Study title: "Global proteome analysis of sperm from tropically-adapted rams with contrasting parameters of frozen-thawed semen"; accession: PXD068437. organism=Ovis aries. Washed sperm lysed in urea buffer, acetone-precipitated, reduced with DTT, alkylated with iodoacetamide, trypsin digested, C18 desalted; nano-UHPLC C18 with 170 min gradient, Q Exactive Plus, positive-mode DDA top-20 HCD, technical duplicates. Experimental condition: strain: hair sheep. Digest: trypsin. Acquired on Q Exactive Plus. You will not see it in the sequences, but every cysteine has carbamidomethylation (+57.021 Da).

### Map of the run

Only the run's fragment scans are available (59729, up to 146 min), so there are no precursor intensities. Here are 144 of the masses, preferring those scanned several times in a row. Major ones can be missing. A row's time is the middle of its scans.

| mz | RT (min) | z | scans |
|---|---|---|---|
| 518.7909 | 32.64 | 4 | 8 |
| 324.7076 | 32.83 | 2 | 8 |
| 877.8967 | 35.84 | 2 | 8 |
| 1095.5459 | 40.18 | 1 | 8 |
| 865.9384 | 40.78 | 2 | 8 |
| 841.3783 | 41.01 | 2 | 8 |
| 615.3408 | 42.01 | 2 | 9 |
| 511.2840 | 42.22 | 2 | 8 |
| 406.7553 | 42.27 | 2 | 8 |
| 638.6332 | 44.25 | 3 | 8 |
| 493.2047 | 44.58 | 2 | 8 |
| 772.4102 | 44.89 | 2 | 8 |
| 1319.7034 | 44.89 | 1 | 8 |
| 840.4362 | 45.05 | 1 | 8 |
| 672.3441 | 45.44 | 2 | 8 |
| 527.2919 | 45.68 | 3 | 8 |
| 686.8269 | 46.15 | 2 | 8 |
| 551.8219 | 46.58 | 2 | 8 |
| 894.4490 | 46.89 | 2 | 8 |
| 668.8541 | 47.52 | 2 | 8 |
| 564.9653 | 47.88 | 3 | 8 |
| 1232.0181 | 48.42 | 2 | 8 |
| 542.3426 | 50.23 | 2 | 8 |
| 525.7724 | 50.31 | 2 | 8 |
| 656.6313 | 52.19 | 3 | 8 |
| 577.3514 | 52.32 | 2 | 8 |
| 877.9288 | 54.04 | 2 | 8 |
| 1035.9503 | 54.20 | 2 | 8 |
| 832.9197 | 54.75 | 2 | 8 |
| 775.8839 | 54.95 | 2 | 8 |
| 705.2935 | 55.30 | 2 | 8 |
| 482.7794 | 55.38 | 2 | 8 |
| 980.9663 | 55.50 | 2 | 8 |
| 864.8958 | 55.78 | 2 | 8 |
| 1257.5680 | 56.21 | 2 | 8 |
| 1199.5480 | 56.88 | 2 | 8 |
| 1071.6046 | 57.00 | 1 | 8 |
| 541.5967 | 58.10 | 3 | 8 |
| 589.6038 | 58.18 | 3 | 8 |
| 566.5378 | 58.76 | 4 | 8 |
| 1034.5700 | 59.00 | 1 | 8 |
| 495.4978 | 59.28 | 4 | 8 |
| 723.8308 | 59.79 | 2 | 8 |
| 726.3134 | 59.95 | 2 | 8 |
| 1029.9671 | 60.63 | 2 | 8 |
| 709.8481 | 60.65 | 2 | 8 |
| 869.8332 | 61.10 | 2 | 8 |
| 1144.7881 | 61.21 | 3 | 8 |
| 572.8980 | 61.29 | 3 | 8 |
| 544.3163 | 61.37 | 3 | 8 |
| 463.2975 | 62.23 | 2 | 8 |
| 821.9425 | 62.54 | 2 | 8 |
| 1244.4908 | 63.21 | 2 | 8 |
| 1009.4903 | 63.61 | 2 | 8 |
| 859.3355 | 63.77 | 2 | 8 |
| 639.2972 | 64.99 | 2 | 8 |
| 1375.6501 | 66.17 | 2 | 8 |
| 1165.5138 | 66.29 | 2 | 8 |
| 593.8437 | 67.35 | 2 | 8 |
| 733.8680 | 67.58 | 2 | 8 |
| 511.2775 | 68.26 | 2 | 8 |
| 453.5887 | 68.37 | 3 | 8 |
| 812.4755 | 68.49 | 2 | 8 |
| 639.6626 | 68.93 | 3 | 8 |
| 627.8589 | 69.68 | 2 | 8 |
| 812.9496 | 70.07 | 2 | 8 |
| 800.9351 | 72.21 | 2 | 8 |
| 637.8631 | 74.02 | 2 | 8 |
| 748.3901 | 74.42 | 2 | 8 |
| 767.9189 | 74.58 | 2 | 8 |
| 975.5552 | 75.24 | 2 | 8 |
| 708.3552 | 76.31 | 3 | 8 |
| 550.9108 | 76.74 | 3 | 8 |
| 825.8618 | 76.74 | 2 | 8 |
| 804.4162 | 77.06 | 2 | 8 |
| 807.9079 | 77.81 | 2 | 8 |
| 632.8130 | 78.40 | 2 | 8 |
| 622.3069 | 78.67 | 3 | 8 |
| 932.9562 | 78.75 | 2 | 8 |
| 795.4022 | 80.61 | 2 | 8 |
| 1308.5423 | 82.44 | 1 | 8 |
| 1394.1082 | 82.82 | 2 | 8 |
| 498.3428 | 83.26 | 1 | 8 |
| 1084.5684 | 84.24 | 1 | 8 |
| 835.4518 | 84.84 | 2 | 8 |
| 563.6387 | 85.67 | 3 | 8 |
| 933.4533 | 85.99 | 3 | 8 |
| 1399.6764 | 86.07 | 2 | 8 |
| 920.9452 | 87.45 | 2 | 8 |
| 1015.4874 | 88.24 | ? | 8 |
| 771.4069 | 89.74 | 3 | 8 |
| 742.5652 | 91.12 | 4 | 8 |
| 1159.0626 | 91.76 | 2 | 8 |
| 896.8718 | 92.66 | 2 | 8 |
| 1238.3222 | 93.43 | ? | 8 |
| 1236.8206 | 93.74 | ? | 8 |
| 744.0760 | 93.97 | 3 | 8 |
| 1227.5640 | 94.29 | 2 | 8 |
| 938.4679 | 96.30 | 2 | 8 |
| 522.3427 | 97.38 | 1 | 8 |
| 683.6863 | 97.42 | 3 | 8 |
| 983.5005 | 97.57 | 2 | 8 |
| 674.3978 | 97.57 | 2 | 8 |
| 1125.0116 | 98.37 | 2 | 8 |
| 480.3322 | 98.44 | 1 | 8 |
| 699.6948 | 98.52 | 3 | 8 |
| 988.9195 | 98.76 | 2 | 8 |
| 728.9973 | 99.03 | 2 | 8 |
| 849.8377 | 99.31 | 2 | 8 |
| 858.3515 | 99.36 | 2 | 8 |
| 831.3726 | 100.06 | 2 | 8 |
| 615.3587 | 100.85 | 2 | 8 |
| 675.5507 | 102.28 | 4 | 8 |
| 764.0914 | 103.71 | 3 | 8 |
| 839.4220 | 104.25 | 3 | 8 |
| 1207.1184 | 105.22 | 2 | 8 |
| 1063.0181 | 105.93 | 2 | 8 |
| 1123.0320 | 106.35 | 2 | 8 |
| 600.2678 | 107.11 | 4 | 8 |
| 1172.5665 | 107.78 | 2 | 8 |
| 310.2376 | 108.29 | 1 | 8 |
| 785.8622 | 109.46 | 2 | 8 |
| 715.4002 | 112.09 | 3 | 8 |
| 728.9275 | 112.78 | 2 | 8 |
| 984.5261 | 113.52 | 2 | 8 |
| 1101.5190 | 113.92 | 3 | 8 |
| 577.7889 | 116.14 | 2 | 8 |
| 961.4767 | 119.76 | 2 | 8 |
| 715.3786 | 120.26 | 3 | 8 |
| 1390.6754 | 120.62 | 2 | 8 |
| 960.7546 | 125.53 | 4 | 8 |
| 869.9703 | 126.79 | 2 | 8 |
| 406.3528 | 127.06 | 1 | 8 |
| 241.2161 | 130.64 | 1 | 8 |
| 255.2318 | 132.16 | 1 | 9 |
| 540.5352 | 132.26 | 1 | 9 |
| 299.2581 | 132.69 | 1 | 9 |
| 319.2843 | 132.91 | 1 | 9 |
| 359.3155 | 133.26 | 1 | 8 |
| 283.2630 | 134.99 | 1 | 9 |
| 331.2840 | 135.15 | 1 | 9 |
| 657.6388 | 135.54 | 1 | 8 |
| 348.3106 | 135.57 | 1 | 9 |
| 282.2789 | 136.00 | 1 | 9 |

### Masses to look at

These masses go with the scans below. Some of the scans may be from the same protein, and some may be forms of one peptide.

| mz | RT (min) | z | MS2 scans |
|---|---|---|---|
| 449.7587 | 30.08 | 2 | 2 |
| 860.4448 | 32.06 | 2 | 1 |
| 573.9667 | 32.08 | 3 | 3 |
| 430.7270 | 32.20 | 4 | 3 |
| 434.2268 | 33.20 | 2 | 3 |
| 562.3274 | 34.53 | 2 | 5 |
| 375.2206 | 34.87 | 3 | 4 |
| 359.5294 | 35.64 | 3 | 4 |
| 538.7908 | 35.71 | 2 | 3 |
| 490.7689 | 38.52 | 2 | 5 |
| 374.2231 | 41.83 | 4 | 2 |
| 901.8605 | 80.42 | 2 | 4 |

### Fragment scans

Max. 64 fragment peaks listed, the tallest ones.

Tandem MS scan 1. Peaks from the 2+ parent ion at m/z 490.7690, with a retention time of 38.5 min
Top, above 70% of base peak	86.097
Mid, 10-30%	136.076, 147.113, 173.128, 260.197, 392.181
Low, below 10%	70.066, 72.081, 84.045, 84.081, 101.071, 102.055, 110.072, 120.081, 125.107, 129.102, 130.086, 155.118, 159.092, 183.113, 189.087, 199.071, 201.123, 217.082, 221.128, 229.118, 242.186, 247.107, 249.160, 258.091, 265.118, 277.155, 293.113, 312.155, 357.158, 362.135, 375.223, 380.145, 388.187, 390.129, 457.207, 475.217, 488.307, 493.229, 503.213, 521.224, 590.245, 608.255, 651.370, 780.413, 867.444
Assignments: 86.097 imm. L/I, 260.197 y2, 173.128 a2, 147.113 y1, 136.076 imm. Y, 392.181 YLD internal, 201.123 b2, 129.102 y1-H2O, 375.223 y3, 380.145 SEY internal, 102.055 imm. E, 217.082 SE internal, 867.444 y7, 130.086 y1-NH3, 84.081 imm. K-NH3, 651.370 y5, 183.113 b2-H2O, 488.307 y4, 293.113 EY internal, 229.118 LD internal, 265.118 EY-CO internal, 84.045 imm. E-H2O, 189.087 SE-CO internal, 521.224 EYLD internal, 780.413 y6, 312.155 b3-H2O, 277.155 YL internal, 242.186 y2-H2O, 199.071 SE-H2O internal, 249.160 YL-CO internal, 493.229 b4, 362.135 SEY-H2O internal, 475.217 b4-H2O
Best candidate: LSEYLDIK 0.99
Source protein: Sperm equatorial segment protein 1 (SPESP1, A0AC11BKY4)

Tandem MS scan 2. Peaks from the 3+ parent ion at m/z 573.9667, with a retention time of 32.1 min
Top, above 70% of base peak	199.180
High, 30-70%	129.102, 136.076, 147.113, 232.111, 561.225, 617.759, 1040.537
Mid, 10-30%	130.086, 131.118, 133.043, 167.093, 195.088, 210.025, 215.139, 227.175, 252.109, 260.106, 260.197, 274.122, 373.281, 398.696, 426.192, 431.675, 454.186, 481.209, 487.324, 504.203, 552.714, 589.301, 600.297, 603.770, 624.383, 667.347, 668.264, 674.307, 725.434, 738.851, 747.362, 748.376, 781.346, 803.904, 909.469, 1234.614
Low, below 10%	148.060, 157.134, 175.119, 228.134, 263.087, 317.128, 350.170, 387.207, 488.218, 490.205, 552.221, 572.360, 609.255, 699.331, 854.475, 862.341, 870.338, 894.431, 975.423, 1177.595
Assignments: 199.180 a2, 1040.537 y9, 147.113 y1, 129.102 y1-H2O, 747.362 y13++, 260.197 y2, 133.043 imm. C(cam), 227.175 b2, 130.086 y1-NH3, 1234.614 y11, 589.301 y10++, 674.307 b12++, 487.324 y4, 252.109 GHG internal, 803.904 y14++, 738.851 y13-NH3++, 624.383 y5, 725.434 y6, 667.347 y12++, 454.186 CVGH internal, 373.281 y3, 854.475 y7, 1177.595 y10, 317.128 CVG internal, 387.207 b3
Best candidate: ILCVGHGEETHNLLK 0.99
Source protein: Sperm equatorial segment protein 1 (SPESP1, A0AC11BKY4)

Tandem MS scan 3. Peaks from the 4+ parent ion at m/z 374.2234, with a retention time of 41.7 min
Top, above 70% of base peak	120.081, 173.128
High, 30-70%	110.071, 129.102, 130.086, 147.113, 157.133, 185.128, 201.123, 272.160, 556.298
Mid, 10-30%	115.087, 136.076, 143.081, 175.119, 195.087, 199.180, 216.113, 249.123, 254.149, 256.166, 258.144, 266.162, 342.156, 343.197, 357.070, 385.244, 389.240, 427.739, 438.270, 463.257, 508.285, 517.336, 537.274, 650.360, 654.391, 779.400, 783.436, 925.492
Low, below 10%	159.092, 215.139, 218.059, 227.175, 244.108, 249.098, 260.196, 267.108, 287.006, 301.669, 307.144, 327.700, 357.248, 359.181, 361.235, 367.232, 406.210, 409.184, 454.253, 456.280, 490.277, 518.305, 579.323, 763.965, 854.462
Assignments: 173.128 a2, 157.133 LA-CO internal, 272.160 b3, 129.102 y1-H2O, 110.071 imm. H, 147.113 y1, 185.128 LA internal, 201.123 b2, 130.086 y1-NH3, 654.391 y5, 463.257 y8++, 115.087 AA-CO internal, 427.739 y7++, 783.436 y6, 517.336 y4, 254.149 b3-H2O, 258.144 y2-H2O, 389.240 y3, 266.162 HK internal, 385.244 b4, 143.081 AA internal, 256.166 ALA internal, 508.285 EHKL internal, 438.270 b5-H2O, 267.108 EH internal, 249.098 EH-H2O internal, 367.232 b4-H2O, 456.280 b5, 327.700 y5++, 409.184 AAEH internal, 854.462 y7, 454.253 y8-H2O++, 357.248 a4
Best candidate: SLALAIAAEHKLEK 0.99
Source protein: Sperm equatorial segment protein 1 (SPESP1, A0AC11BKY4)

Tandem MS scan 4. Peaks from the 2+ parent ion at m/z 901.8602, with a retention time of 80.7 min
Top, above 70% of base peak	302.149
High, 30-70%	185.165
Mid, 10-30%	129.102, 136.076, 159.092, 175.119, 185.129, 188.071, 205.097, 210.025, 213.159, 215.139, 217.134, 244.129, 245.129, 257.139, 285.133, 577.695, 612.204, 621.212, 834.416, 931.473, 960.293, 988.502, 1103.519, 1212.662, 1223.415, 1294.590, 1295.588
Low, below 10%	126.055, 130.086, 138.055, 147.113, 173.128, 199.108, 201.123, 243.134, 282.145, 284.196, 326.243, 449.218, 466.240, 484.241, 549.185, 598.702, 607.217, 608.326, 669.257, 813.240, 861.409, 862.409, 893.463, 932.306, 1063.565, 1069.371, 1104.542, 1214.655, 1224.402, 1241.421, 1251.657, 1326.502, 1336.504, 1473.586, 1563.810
Assignments: no ion series assigned
Best candidate: no confident match

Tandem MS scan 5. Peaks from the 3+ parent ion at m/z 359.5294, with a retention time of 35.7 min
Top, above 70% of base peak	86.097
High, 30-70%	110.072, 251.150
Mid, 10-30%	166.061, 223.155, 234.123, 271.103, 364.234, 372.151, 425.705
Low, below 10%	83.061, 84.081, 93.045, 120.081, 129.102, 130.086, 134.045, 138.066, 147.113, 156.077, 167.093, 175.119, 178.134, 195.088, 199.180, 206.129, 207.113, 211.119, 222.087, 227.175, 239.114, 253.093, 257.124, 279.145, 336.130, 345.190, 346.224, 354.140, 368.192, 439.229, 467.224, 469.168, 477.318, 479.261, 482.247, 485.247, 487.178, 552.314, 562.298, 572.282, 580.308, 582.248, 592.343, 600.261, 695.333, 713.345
Assignments: 86.097 imm. L/I, 110.072 imm. H, 251.150 LH internal, 271.103 y2, 223.155 LH-CO internal, 364.234 b3, 372.151 y3, 425.705 y7++, 600.261 y5, 713.345 y6, 239.114 TH internal, 487.178 y4, 354.140 y3-H2O, 479.261 HILD internal, 253.093 y2-H2O, 346.224 b3-H2O, 199.180 a2, 467.224 LDTH internal, 211.119 TH-CO internal, 469.168 y4-H2O, 695.333 y6-H2O, 582.248 y5-H2O, 482.247 y8++, 227.175 b2, 477.318 b4, 134.045 y1
Best candidate: ILHILDTHD 0.99
Source protein: Sperm equatorial segment protein 1 (SPESP1, A0AC11BKY4)

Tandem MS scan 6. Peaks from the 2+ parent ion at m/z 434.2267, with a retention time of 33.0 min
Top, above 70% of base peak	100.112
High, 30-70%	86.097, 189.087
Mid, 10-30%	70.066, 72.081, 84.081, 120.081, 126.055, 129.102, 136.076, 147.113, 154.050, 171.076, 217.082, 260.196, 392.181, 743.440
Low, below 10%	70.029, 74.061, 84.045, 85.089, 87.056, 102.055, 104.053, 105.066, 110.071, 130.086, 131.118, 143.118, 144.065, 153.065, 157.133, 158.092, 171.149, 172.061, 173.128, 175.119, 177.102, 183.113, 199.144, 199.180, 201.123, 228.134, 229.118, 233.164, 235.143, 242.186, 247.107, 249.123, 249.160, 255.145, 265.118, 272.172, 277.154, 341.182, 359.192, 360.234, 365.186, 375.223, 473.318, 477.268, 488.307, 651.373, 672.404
Against scan 1, the neutral mass is about 113.08 Da lighter. The peaks in common include scan 1's y1, y2, y3, y4 and y5.
Assignments: 86.097 imm. L/I, 189.087 a2, 136.076 imm. Y, 260.196 y2, 147.113 y1, 129.102 y1-H2O, 392.181 YLD internal, 217.082 b2, 84.081 imm. K-NH3, 130.086 y1-NH3, 375.223 y3, 102.055 imm. E, 651.373 y5, 84.045 imm. E-H2O, 488.307 y4, 242.186 y2-H2O
Best candidate: SEYLDIK 0.99
Source protein: Sperm equatorial segment protein 1 (SPESP1, A0AC11BKY4)

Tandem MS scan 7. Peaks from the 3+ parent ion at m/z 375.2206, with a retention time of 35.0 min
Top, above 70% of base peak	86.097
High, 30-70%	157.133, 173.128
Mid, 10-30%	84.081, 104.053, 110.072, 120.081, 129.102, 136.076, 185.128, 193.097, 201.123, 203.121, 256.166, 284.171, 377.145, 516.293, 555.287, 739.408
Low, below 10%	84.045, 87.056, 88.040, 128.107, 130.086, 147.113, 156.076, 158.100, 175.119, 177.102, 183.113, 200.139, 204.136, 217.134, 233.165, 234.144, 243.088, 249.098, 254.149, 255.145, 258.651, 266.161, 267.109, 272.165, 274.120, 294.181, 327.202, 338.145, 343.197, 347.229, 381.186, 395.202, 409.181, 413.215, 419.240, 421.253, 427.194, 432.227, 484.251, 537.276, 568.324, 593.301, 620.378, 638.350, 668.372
Compared with scan 3, this peptide measures about 370.22 Da lighter. The peaks in common include scan 3's b2 and y1. Moved by the same mass: scan 3's y5 to 284.171 (y2 here), y6 to 413.215 (y3 here).
Assignments: 86.097 imm. L/I, 173.128 a2, 157.133 LA-CO internal, 185.128 LA internal, 555.287 y5, 129.102 y1-H2O, 284.171 y2, 110.072 imm. H, 84.081 imm. K-NH3, 201.123 b2, 739.408 y7, 256.166 ALA internal, 147.113 y1, 266.161 y2-H2O, 668.372 y6, 484.251 y4, 130.086 y1-NH3, 267.109 EH internal, 409.181 AAEH internal, 395.202 y3-H2O, 413.215 y3, 249.098 EH-H2O internal, 338.145 AEH internal, 537.276 y5-H2O, 327.202 AIAA internal, 183.113 b2-H2O, 254.149 b3-H2O, 84.045 imm. E-H2O
Best candidate: SLALAIAAEHK 0.99
Source protein: Sperm equatorial segment protein 1 (SPESP1, A0AC11BKY4)

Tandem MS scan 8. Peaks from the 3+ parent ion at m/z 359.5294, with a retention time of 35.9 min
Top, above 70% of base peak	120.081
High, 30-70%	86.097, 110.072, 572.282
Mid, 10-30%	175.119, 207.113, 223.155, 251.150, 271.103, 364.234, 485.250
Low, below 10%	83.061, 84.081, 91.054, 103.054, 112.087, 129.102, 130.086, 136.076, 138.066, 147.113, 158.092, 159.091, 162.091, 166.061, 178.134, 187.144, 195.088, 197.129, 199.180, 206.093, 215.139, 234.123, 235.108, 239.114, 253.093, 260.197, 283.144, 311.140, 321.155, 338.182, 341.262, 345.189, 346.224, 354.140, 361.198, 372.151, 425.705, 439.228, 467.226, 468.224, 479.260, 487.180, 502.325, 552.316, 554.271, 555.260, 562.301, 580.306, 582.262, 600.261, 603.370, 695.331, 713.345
Same precursor as scan 5 and at about the same time. Shared peaks include scan 5's b3, y2, y3, y4, y5, y6 and y7++.
Assignments: 86.097 imm. L/I, 110.072 imm. H, 271.103 y2, 364.234 b3, 372.151 y3, 713.345 y6, 600.261 y5, 425.705 y7++, 487.180 y4, 479.260 HILD internal, 253.093 y2-H2O, 354.140 y3-H2O, 346.224 b3-H2O, 199.180 a2, 467.226 LDTH internal, 695.331 y6-H2O
Best candidate: ILHILDTHD 0.99
Source protein: Sperm equatorial segment protein 1 (SPESP1, A0AC11BKY4)

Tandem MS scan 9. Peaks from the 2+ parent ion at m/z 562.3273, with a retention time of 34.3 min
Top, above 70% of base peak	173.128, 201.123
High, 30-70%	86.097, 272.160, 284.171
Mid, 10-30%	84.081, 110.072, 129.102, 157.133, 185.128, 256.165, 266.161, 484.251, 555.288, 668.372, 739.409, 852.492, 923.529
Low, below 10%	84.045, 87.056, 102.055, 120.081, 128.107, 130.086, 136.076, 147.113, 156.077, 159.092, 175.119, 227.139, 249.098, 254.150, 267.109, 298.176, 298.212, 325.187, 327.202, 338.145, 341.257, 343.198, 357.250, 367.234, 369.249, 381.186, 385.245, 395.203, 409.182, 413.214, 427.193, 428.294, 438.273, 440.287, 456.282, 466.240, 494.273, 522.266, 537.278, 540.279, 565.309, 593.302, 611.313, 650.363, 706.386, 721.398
The same neutral mass as scan 7, at another charge. The peaks in common include that scan's b2, y1, y2, y3, y4, y5, y6 and y7.
Assignments: 173.128 a2, 201.123 b2, 272.160 b3, 86.097 imm. L/I, 284.171 y2, 739.409 y7, 555.288 y5, 110.072 imm. H, 157.133 LA-CO internal, 185.128 LA internal, 668.372 y6, 266.161 y2-H2O, 923.529 y9, 256.165 ALA internal, 484.251 y4, 84.081 imm. K-NH3, 852.492 y8, 129.102 y1-H2O, 413.214 y3, 395.203 y3-H2O, 267.109 EH internal, 254.150 b3-H2O, 147.113 y1, 409.182 AAEH internal, 385.245 b4, 327.202 AIAA internal, 84.045 imm. E-H2O, 438.273 b5-H2O, 338.145 AEH internal, 537.278 y5-H2O, 367.234 b4-H2O, 357.250 a4, 130.086 y1-NH3, 456.282 b5, 249.098 EH-H2O internal, 721.398 y7-H2O, 369.249 LALA internal, 298.212 LAL internal, 102.055 imm. E, 650.363 y6-H2O, 466.240 y4-H2O
Best candidate: SLALAIAAEHK 0.99
Source protein: Sperm equatorial segment protein 1 (SPESP1, A0AC11BKY4)

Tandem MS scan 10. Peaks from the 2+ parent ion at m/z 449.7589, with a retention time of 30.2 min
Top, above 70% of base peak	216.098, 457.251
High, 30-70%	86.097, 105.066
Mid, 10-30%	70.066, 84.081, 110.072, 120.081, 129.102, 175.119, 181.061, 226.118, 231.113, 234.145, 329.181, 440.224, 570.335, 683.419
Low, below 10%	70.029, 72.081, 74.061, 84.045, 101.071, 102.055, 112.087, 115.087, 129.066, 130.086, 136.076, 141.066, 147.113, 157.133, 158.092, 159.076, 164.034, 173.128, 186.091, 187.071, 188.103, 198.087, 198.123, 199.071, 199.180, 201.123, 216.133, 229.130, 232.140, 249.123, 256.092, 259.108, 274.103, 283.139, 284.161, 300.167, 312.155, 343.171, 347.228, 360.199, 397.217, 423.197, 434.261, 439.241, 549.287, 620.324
Assignments: 216.098 b2, 457.251 y4, 86.097 imm. L/I, 70.066 imm. P, 683.419 y6, 329.181 b3, 570.335 y5, 175.119 y1, 226.118 PQ internal, 440.224 y4-NH3, 199.071 b2-NH3, 84.045 imm. Q-NH3, 312.155 b3-NH3, 232.140 y2, 188.103 a2, 101.071 imm. Q, 229.130 y4++, 439.241 y4-H2O, 198.087 b2-H2O, 112.087 imm. R-NH3, 198.123 PQ-CO internal, 158.092 y1-NH3, 283.139 PQG internal, 360.199 y3, 343.171 y3-NH3
Best candidate: SQLLPQGR 0.99
Source protein: Sperm equatorial segment protein 1 (SPESP1, A0AC11BKY4)

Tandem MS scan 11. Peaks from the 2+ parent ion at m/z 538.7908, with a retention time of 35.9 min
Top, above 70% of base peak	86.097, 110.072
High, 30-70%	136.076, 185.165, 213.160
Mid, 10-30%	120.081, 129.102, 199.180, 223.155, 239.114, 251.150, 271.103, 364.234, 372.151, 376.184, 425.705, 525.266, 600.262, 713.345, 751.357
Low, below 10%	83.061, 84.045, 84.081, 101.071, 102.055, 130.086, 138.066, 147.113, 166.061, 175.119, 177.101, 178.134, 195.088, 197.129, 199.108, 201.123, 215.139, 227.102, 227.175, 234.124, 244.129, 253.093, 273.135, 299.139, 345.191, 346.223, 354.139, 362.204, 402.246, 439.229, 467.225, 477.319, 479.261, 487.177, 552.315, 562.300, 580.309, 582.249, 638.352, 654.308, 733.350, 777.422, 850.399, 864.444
Same neutral mass as scan 5, in a different charge state and at about the same time. Recurring here: that scan's b3, b4, y2, y3, y4, y5, y6 and y7++.
Assignments: 110.072 imm. H, 86.097 imm. L/I, 364.234 b3, 251.150 LH internal, 271.103 y2, 223.155 LH-CO internal, 372.151 y3, 600.262 y5, 713.345 y6, 425.705 y7++, 199.180 a2, 239.114 TH internal, 479.261 HILD internal, 346.223 b3-H2O, 487.177 y4, 850.399 y7, 354.139 y3-H2O, 467.225 LDTH internal, 227.175 b2, 253.093 y2-H2O, 477.319 b4, 582.249 y5-H2O
Best candidate: ILHILDTHD 0.99
Source protein: Sperm equatorial segment protein 1 (SPESP1, A0AC11BKY4)

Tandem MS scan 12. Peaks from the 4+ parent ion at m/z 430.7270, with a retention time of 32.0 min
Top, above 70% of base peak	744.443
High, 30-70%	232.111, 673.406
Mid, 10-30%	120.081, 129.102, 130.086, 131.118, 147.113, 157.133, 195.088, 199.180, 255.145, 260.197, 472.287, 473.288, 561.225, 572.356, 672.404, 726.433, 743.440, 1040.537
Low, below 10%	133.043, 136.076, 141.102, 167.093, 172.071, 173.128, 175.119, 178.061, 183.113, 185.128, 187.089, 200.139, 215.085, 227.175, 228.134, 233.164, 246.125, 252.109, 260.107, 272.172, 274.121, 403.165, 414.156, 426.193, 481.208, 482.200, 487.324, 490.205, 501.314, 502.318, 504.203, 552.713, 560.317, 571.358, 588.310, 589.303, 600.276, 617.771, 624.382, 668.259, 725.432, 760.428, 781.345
Same neutral mass as scan 2, in a different charge state and at about the same time. The peaks in common include that scan's b2, y1, y2, y4, y5, y6, y9 and y10++.
Assignments: 129.102 y1-H2O, 199.180 a2, 130.086 y1-NH3, 147.113 y1, 260.197 y2, 1040.537 y9, 133.043 imm. C(cam), 487.324 y4, 589.303 y10++, 725.432 y6, 624.382 y5, 227.175 b2
Best candidate: ILCVGHGEETHNLLK 0.99
Source protein: Sperm equatorial segment protein 1 (SPESP1, A0AC11BKY4)

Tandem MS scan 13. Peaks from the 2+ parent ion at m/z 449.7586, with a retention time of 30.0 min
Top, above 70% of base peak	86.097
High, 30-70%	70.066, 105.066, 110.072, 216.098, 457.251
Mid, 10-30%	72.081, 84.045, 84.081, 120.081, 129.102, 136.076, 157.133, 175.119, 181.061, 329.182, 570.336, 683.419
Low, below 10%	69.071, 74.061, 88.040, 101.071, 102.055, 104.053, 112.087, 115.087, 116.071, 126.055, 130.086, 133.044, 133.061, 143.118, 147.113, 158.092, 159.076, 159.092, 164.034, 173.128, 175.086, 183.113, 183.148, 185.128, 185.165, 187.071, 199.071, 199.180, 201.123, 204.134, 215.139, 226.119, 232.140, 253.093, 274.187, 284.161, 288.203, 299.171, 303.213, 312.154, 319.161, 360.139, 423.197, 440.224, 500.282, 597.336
The same precursor as scan 10 and at about the same time. Shared peaks include that scan's b2, b3, y1, y2, y4, y5 and y6.
Assignments: 86.097 imm. L/I, 216.098 b2, 457.251 y4, 70.066 imm. P, 683.419 y6, 175.119 y1, 84.045 imm. Q-NH3, 329.182 b3, 570.336 y5, 226.119 PQ internal, 199.071 b2-NH3, 440.224 y4-NH3, 101.071 imm. Q, 312.154 b3-NH3, 112.087 imm. R-NH3, 158.092 y1-NH3, 232.140 y2
Best candidate: SQLLPQGR 0.99
Source protein: Sperm equatorial segment protein 1 (SPESP1, A0AC11BKY4)

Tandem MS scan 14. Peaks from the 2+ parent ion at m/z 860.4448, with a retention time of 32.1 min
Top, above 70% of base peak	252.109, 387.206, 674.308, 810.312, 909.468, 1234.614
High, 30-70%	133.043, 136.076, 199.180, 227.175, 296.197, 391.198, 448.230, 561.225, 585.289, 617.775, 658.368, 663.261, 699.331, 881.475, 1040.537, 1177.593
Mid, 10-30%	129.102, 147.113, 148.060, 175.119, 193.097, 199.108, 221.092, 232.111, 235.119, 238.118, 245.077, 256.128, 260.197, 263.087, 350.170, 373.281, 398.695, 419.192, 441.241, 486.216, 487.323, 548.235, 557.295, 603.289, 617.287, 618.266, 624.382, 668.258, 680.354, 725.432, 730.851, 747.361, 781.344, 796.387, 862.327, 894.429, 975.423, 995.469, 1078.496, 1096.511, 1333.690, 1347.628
Same neutral mass as scan 2, in a different charge state and at about the same time. Recurring here: that scan's y3, y4, y5, y6, y9, y10, y11 and y13++.
Assignments: 674.308 b12++, 387.206 b3, 252.109 GHG internal, 1234.614 y11, 1040.537 y9, 133.043 imm. C(cam), 199.180 a2, 227.175 b2, 1177.593 y10, 147.113 y1, 129.102 y1-H2O, 260.197 y2, 730.851 b13++, 487.323 y4, 617.287 b11++, 1096.511 b10, 1333.690 y12, 747.361 y13++, 624.382 y5, 995.469 b9, 680.354 b6, 1078.496 b10-H2O, 725.432 y6, 373.281 y3
Best candidate: ILCVGHGEETHNLLK 0.99
Source protein: Sperm equatorial segment protein 1 (SPESP1, A0AC11BKY4)

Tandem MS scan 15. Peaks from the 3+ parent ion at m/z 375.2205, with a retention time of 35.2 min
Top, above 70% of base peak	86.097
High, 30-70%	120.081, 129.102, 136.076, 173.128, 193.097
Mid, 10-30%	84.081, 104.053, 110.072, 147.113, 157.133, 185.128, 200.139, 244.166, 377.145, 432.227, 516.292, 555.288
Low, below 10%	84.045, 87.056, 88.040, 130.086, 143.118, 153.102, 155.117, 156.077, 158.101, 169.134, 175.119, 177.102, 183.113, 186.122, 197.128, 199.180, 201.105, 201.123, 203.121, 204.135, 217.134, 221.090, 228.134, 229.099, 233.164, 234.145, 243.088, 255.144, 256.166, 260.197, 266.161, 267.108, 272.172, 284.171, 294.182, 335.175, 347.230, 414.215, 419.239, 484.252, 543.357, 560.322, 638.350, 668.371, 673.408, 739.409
Same precursor as scan 7 and at about the same time. Shared peaks include scan 7's b2, y1, y2, y4, y5, y6 and y7.
Assignments: 86.097 imm. L/I, 129.102 y1-H2O, 173.128 a2, 84.081 imm. K-NH3, 147.113 y1, 110.072 imm. H, 244.166 a3, 555.288 y5, 130.086 y1-NH3, 201.123 b2, 284.171 y2, 739.409 y7, 668.371 y6, 256.166 ALA internal, 183.113 b2-H2O, 484.252 y4, 266.161 y2-H2O, 84.045 imm. E-H2O
Best candidate: SLALAIAAEHK 0.99
Source protein: Sperm equatorial segment protein 1 (SPESP1, A0AC11BKY4)

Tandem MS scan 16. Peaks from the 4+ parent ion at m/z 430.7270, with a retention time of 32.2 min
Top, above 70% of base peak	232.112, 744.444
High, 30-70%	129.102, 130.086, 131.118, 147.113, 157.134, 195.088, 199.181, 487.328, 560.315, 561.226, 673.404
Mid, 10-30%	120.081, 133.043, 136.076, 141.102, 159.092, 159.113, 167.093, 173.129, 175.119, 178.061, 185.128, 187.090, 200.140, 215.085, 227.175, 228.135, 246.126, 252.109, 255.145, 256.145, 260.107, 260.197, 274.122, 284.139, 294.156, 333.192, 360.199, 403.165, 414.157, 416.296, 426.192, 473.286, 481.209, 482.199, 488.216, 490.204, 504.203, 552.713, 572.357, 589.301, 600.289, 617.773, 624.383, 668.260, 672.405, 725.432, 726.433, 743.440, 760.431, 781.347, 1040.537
Same precursor as scan 12 and at about the same time. Shared peaks include scan 12's b2, y1, y2, y4, y5, y6, y9 and y10++.
Assignments: 129.102 y1-H2O, 199.181 a2, 130.086 y1-NH3, 147.113 y1, 487.328 y4, 1040.537 y9, 260.197 y2, 133.043 imm. C(cam), 589.301 y10++, 252.109 GHG internal, 624.383 y5, 725.432 y6, 227.175 b2, 482.199 ETHN internal, 294.156 VGH internal
Best candidate: ILCVGHGEETHNLLK 0.99
Source protein: Sperm equatorial segment protein 1 (SPESP1, A0AC11BKY4)

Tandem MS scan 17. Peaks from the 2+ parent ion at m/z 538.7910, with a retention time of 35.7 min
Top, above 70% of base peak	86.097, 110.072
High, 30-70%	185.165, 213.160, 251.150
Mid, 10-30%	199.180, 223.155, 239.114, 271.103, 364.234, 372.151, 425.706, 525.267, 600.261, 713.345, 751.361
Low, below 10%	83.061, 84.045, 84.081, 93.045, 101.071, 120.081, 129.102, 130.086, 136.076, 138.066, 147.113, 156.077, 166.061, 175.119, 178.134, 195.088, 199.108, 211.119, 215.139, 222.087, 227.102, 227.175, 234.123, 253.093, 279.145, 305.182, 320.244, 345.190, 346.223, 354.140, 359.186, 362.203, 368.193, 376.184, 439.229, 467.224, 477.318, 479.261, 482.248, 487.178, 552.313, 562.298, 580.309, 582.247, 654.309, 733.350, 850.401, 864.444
The same precursor as scan 11 and at about the same time. The peaks in common include scan 11's b4, y2, y3, y4, y5, y6, y7 and y7++.
Assignments: 110.072 imm. H, 86.097 imm. L/I, 251.150 LH internal, 364.234 b3, 271.103 y2, 223.155 LH-CO internal, 372.151 y3, 425.706 y7++, 600.261 y5, 199.180 a2, 239.114 TH internal, 713.345 y6, 479.261 HILD internal, 346.223 b3-H2O, 487.178 y4, 253.093 y2-H2O, 227.175 b2, 477.318 b4, 467.224 LDTH internal, 354.140 y3-H2O, 850.401 y7, 211.119 TH-CO internal, 582.247 y5-H2O, 482.248 y8++
Best candidate: ILHILDTHD 0.99
Source protein: Sperm equatorial segment protein 1 (SPESP1, A0AC11BKY4)

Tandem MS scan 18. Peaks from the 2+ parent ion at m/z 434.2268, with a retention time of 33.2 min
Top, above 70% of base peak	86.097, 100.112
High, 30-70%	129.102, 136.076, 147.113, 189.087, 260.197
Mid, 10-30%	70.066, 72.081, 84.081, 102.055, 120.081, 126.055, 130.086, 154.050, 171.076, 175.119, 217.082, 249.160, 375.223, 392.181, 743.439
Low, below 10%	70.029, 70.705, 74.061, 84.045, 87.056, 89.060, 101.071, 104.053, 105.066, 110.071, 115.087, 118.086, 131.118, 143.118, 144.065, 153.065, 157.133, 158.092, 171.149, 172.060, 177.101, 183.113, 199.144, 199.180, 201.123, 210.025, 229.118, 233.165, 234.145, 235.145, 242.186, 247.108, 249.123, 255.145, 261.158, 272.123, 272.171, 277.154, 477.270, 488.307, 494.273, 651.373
Same precursor as scan 6 and at about the same time. Shared peaks include that scan's b2, y1, y2, y3, y4 and y5.
Assignments: 86.097 imm. L/I, 189.087 a2, 136.076 imm. Y, 260.197 y2, 147.113 y1, 129.102 y1-H2O, 392.181 YLD internal, 217.082 b2, 84.081 imm. K-NH3, 130.086 y1-NH3, 102.055 imm. E, 375.223 y3, 651.373 y5, 84.045 imm. E-H2O, 488.307 y4, 242.186 y2-H2O
Best candidate: SEYLDIK 0.98
Source protein: Sperm equatorial segment protein 1 (SPESP1, A0AC11BKY4)

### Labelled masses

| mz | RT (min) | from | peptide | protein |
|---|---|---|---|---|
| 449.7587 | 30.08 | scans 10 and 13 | SQLLPQGR | SPESP1 |
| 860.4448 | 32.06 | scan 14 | ILCVGHGEETHNLLK | SPESP1 |
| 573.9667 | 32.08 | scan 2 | ILCVGHGEETHNLLK | SPESP1 |
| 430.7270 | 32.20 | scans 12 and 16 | ILCVGHGEETHNLLK | SPESP1 |
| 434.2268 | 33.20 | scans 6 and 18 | SEYLDIK | SPESP1 |
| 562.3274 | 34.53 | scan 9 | SLALAIAAEHK | SPESP1 |
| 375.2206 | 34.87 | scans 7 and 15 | SLALAIAAEHK | SPESP1 |
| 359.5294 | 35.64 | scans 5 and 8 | ILHILDTHD | SPESP1 |
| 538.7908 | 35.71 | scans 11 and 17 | ILHILDTHD | SPESP1 |
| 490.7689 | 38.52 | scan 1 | LSEYLDIK | SPESP1 |
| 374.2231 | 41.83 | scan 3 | SLALAIAAEHKLEK | SPESP1 |
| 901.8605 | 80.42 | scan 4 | not assigned | - |

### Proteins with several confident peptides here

- Scans 1, 2, 3, 5, 6, 7, 8, 9, 10, 11, 12, 13, 14, 15, 16, 17 and 18: 7 peptides of Sperm equatorial segment protein 1 (SPESP1, A0AC11BKY4). These scans cover residues 255-268, 272-279, 301-308, 328-342 and 351-359 of its 364 residues.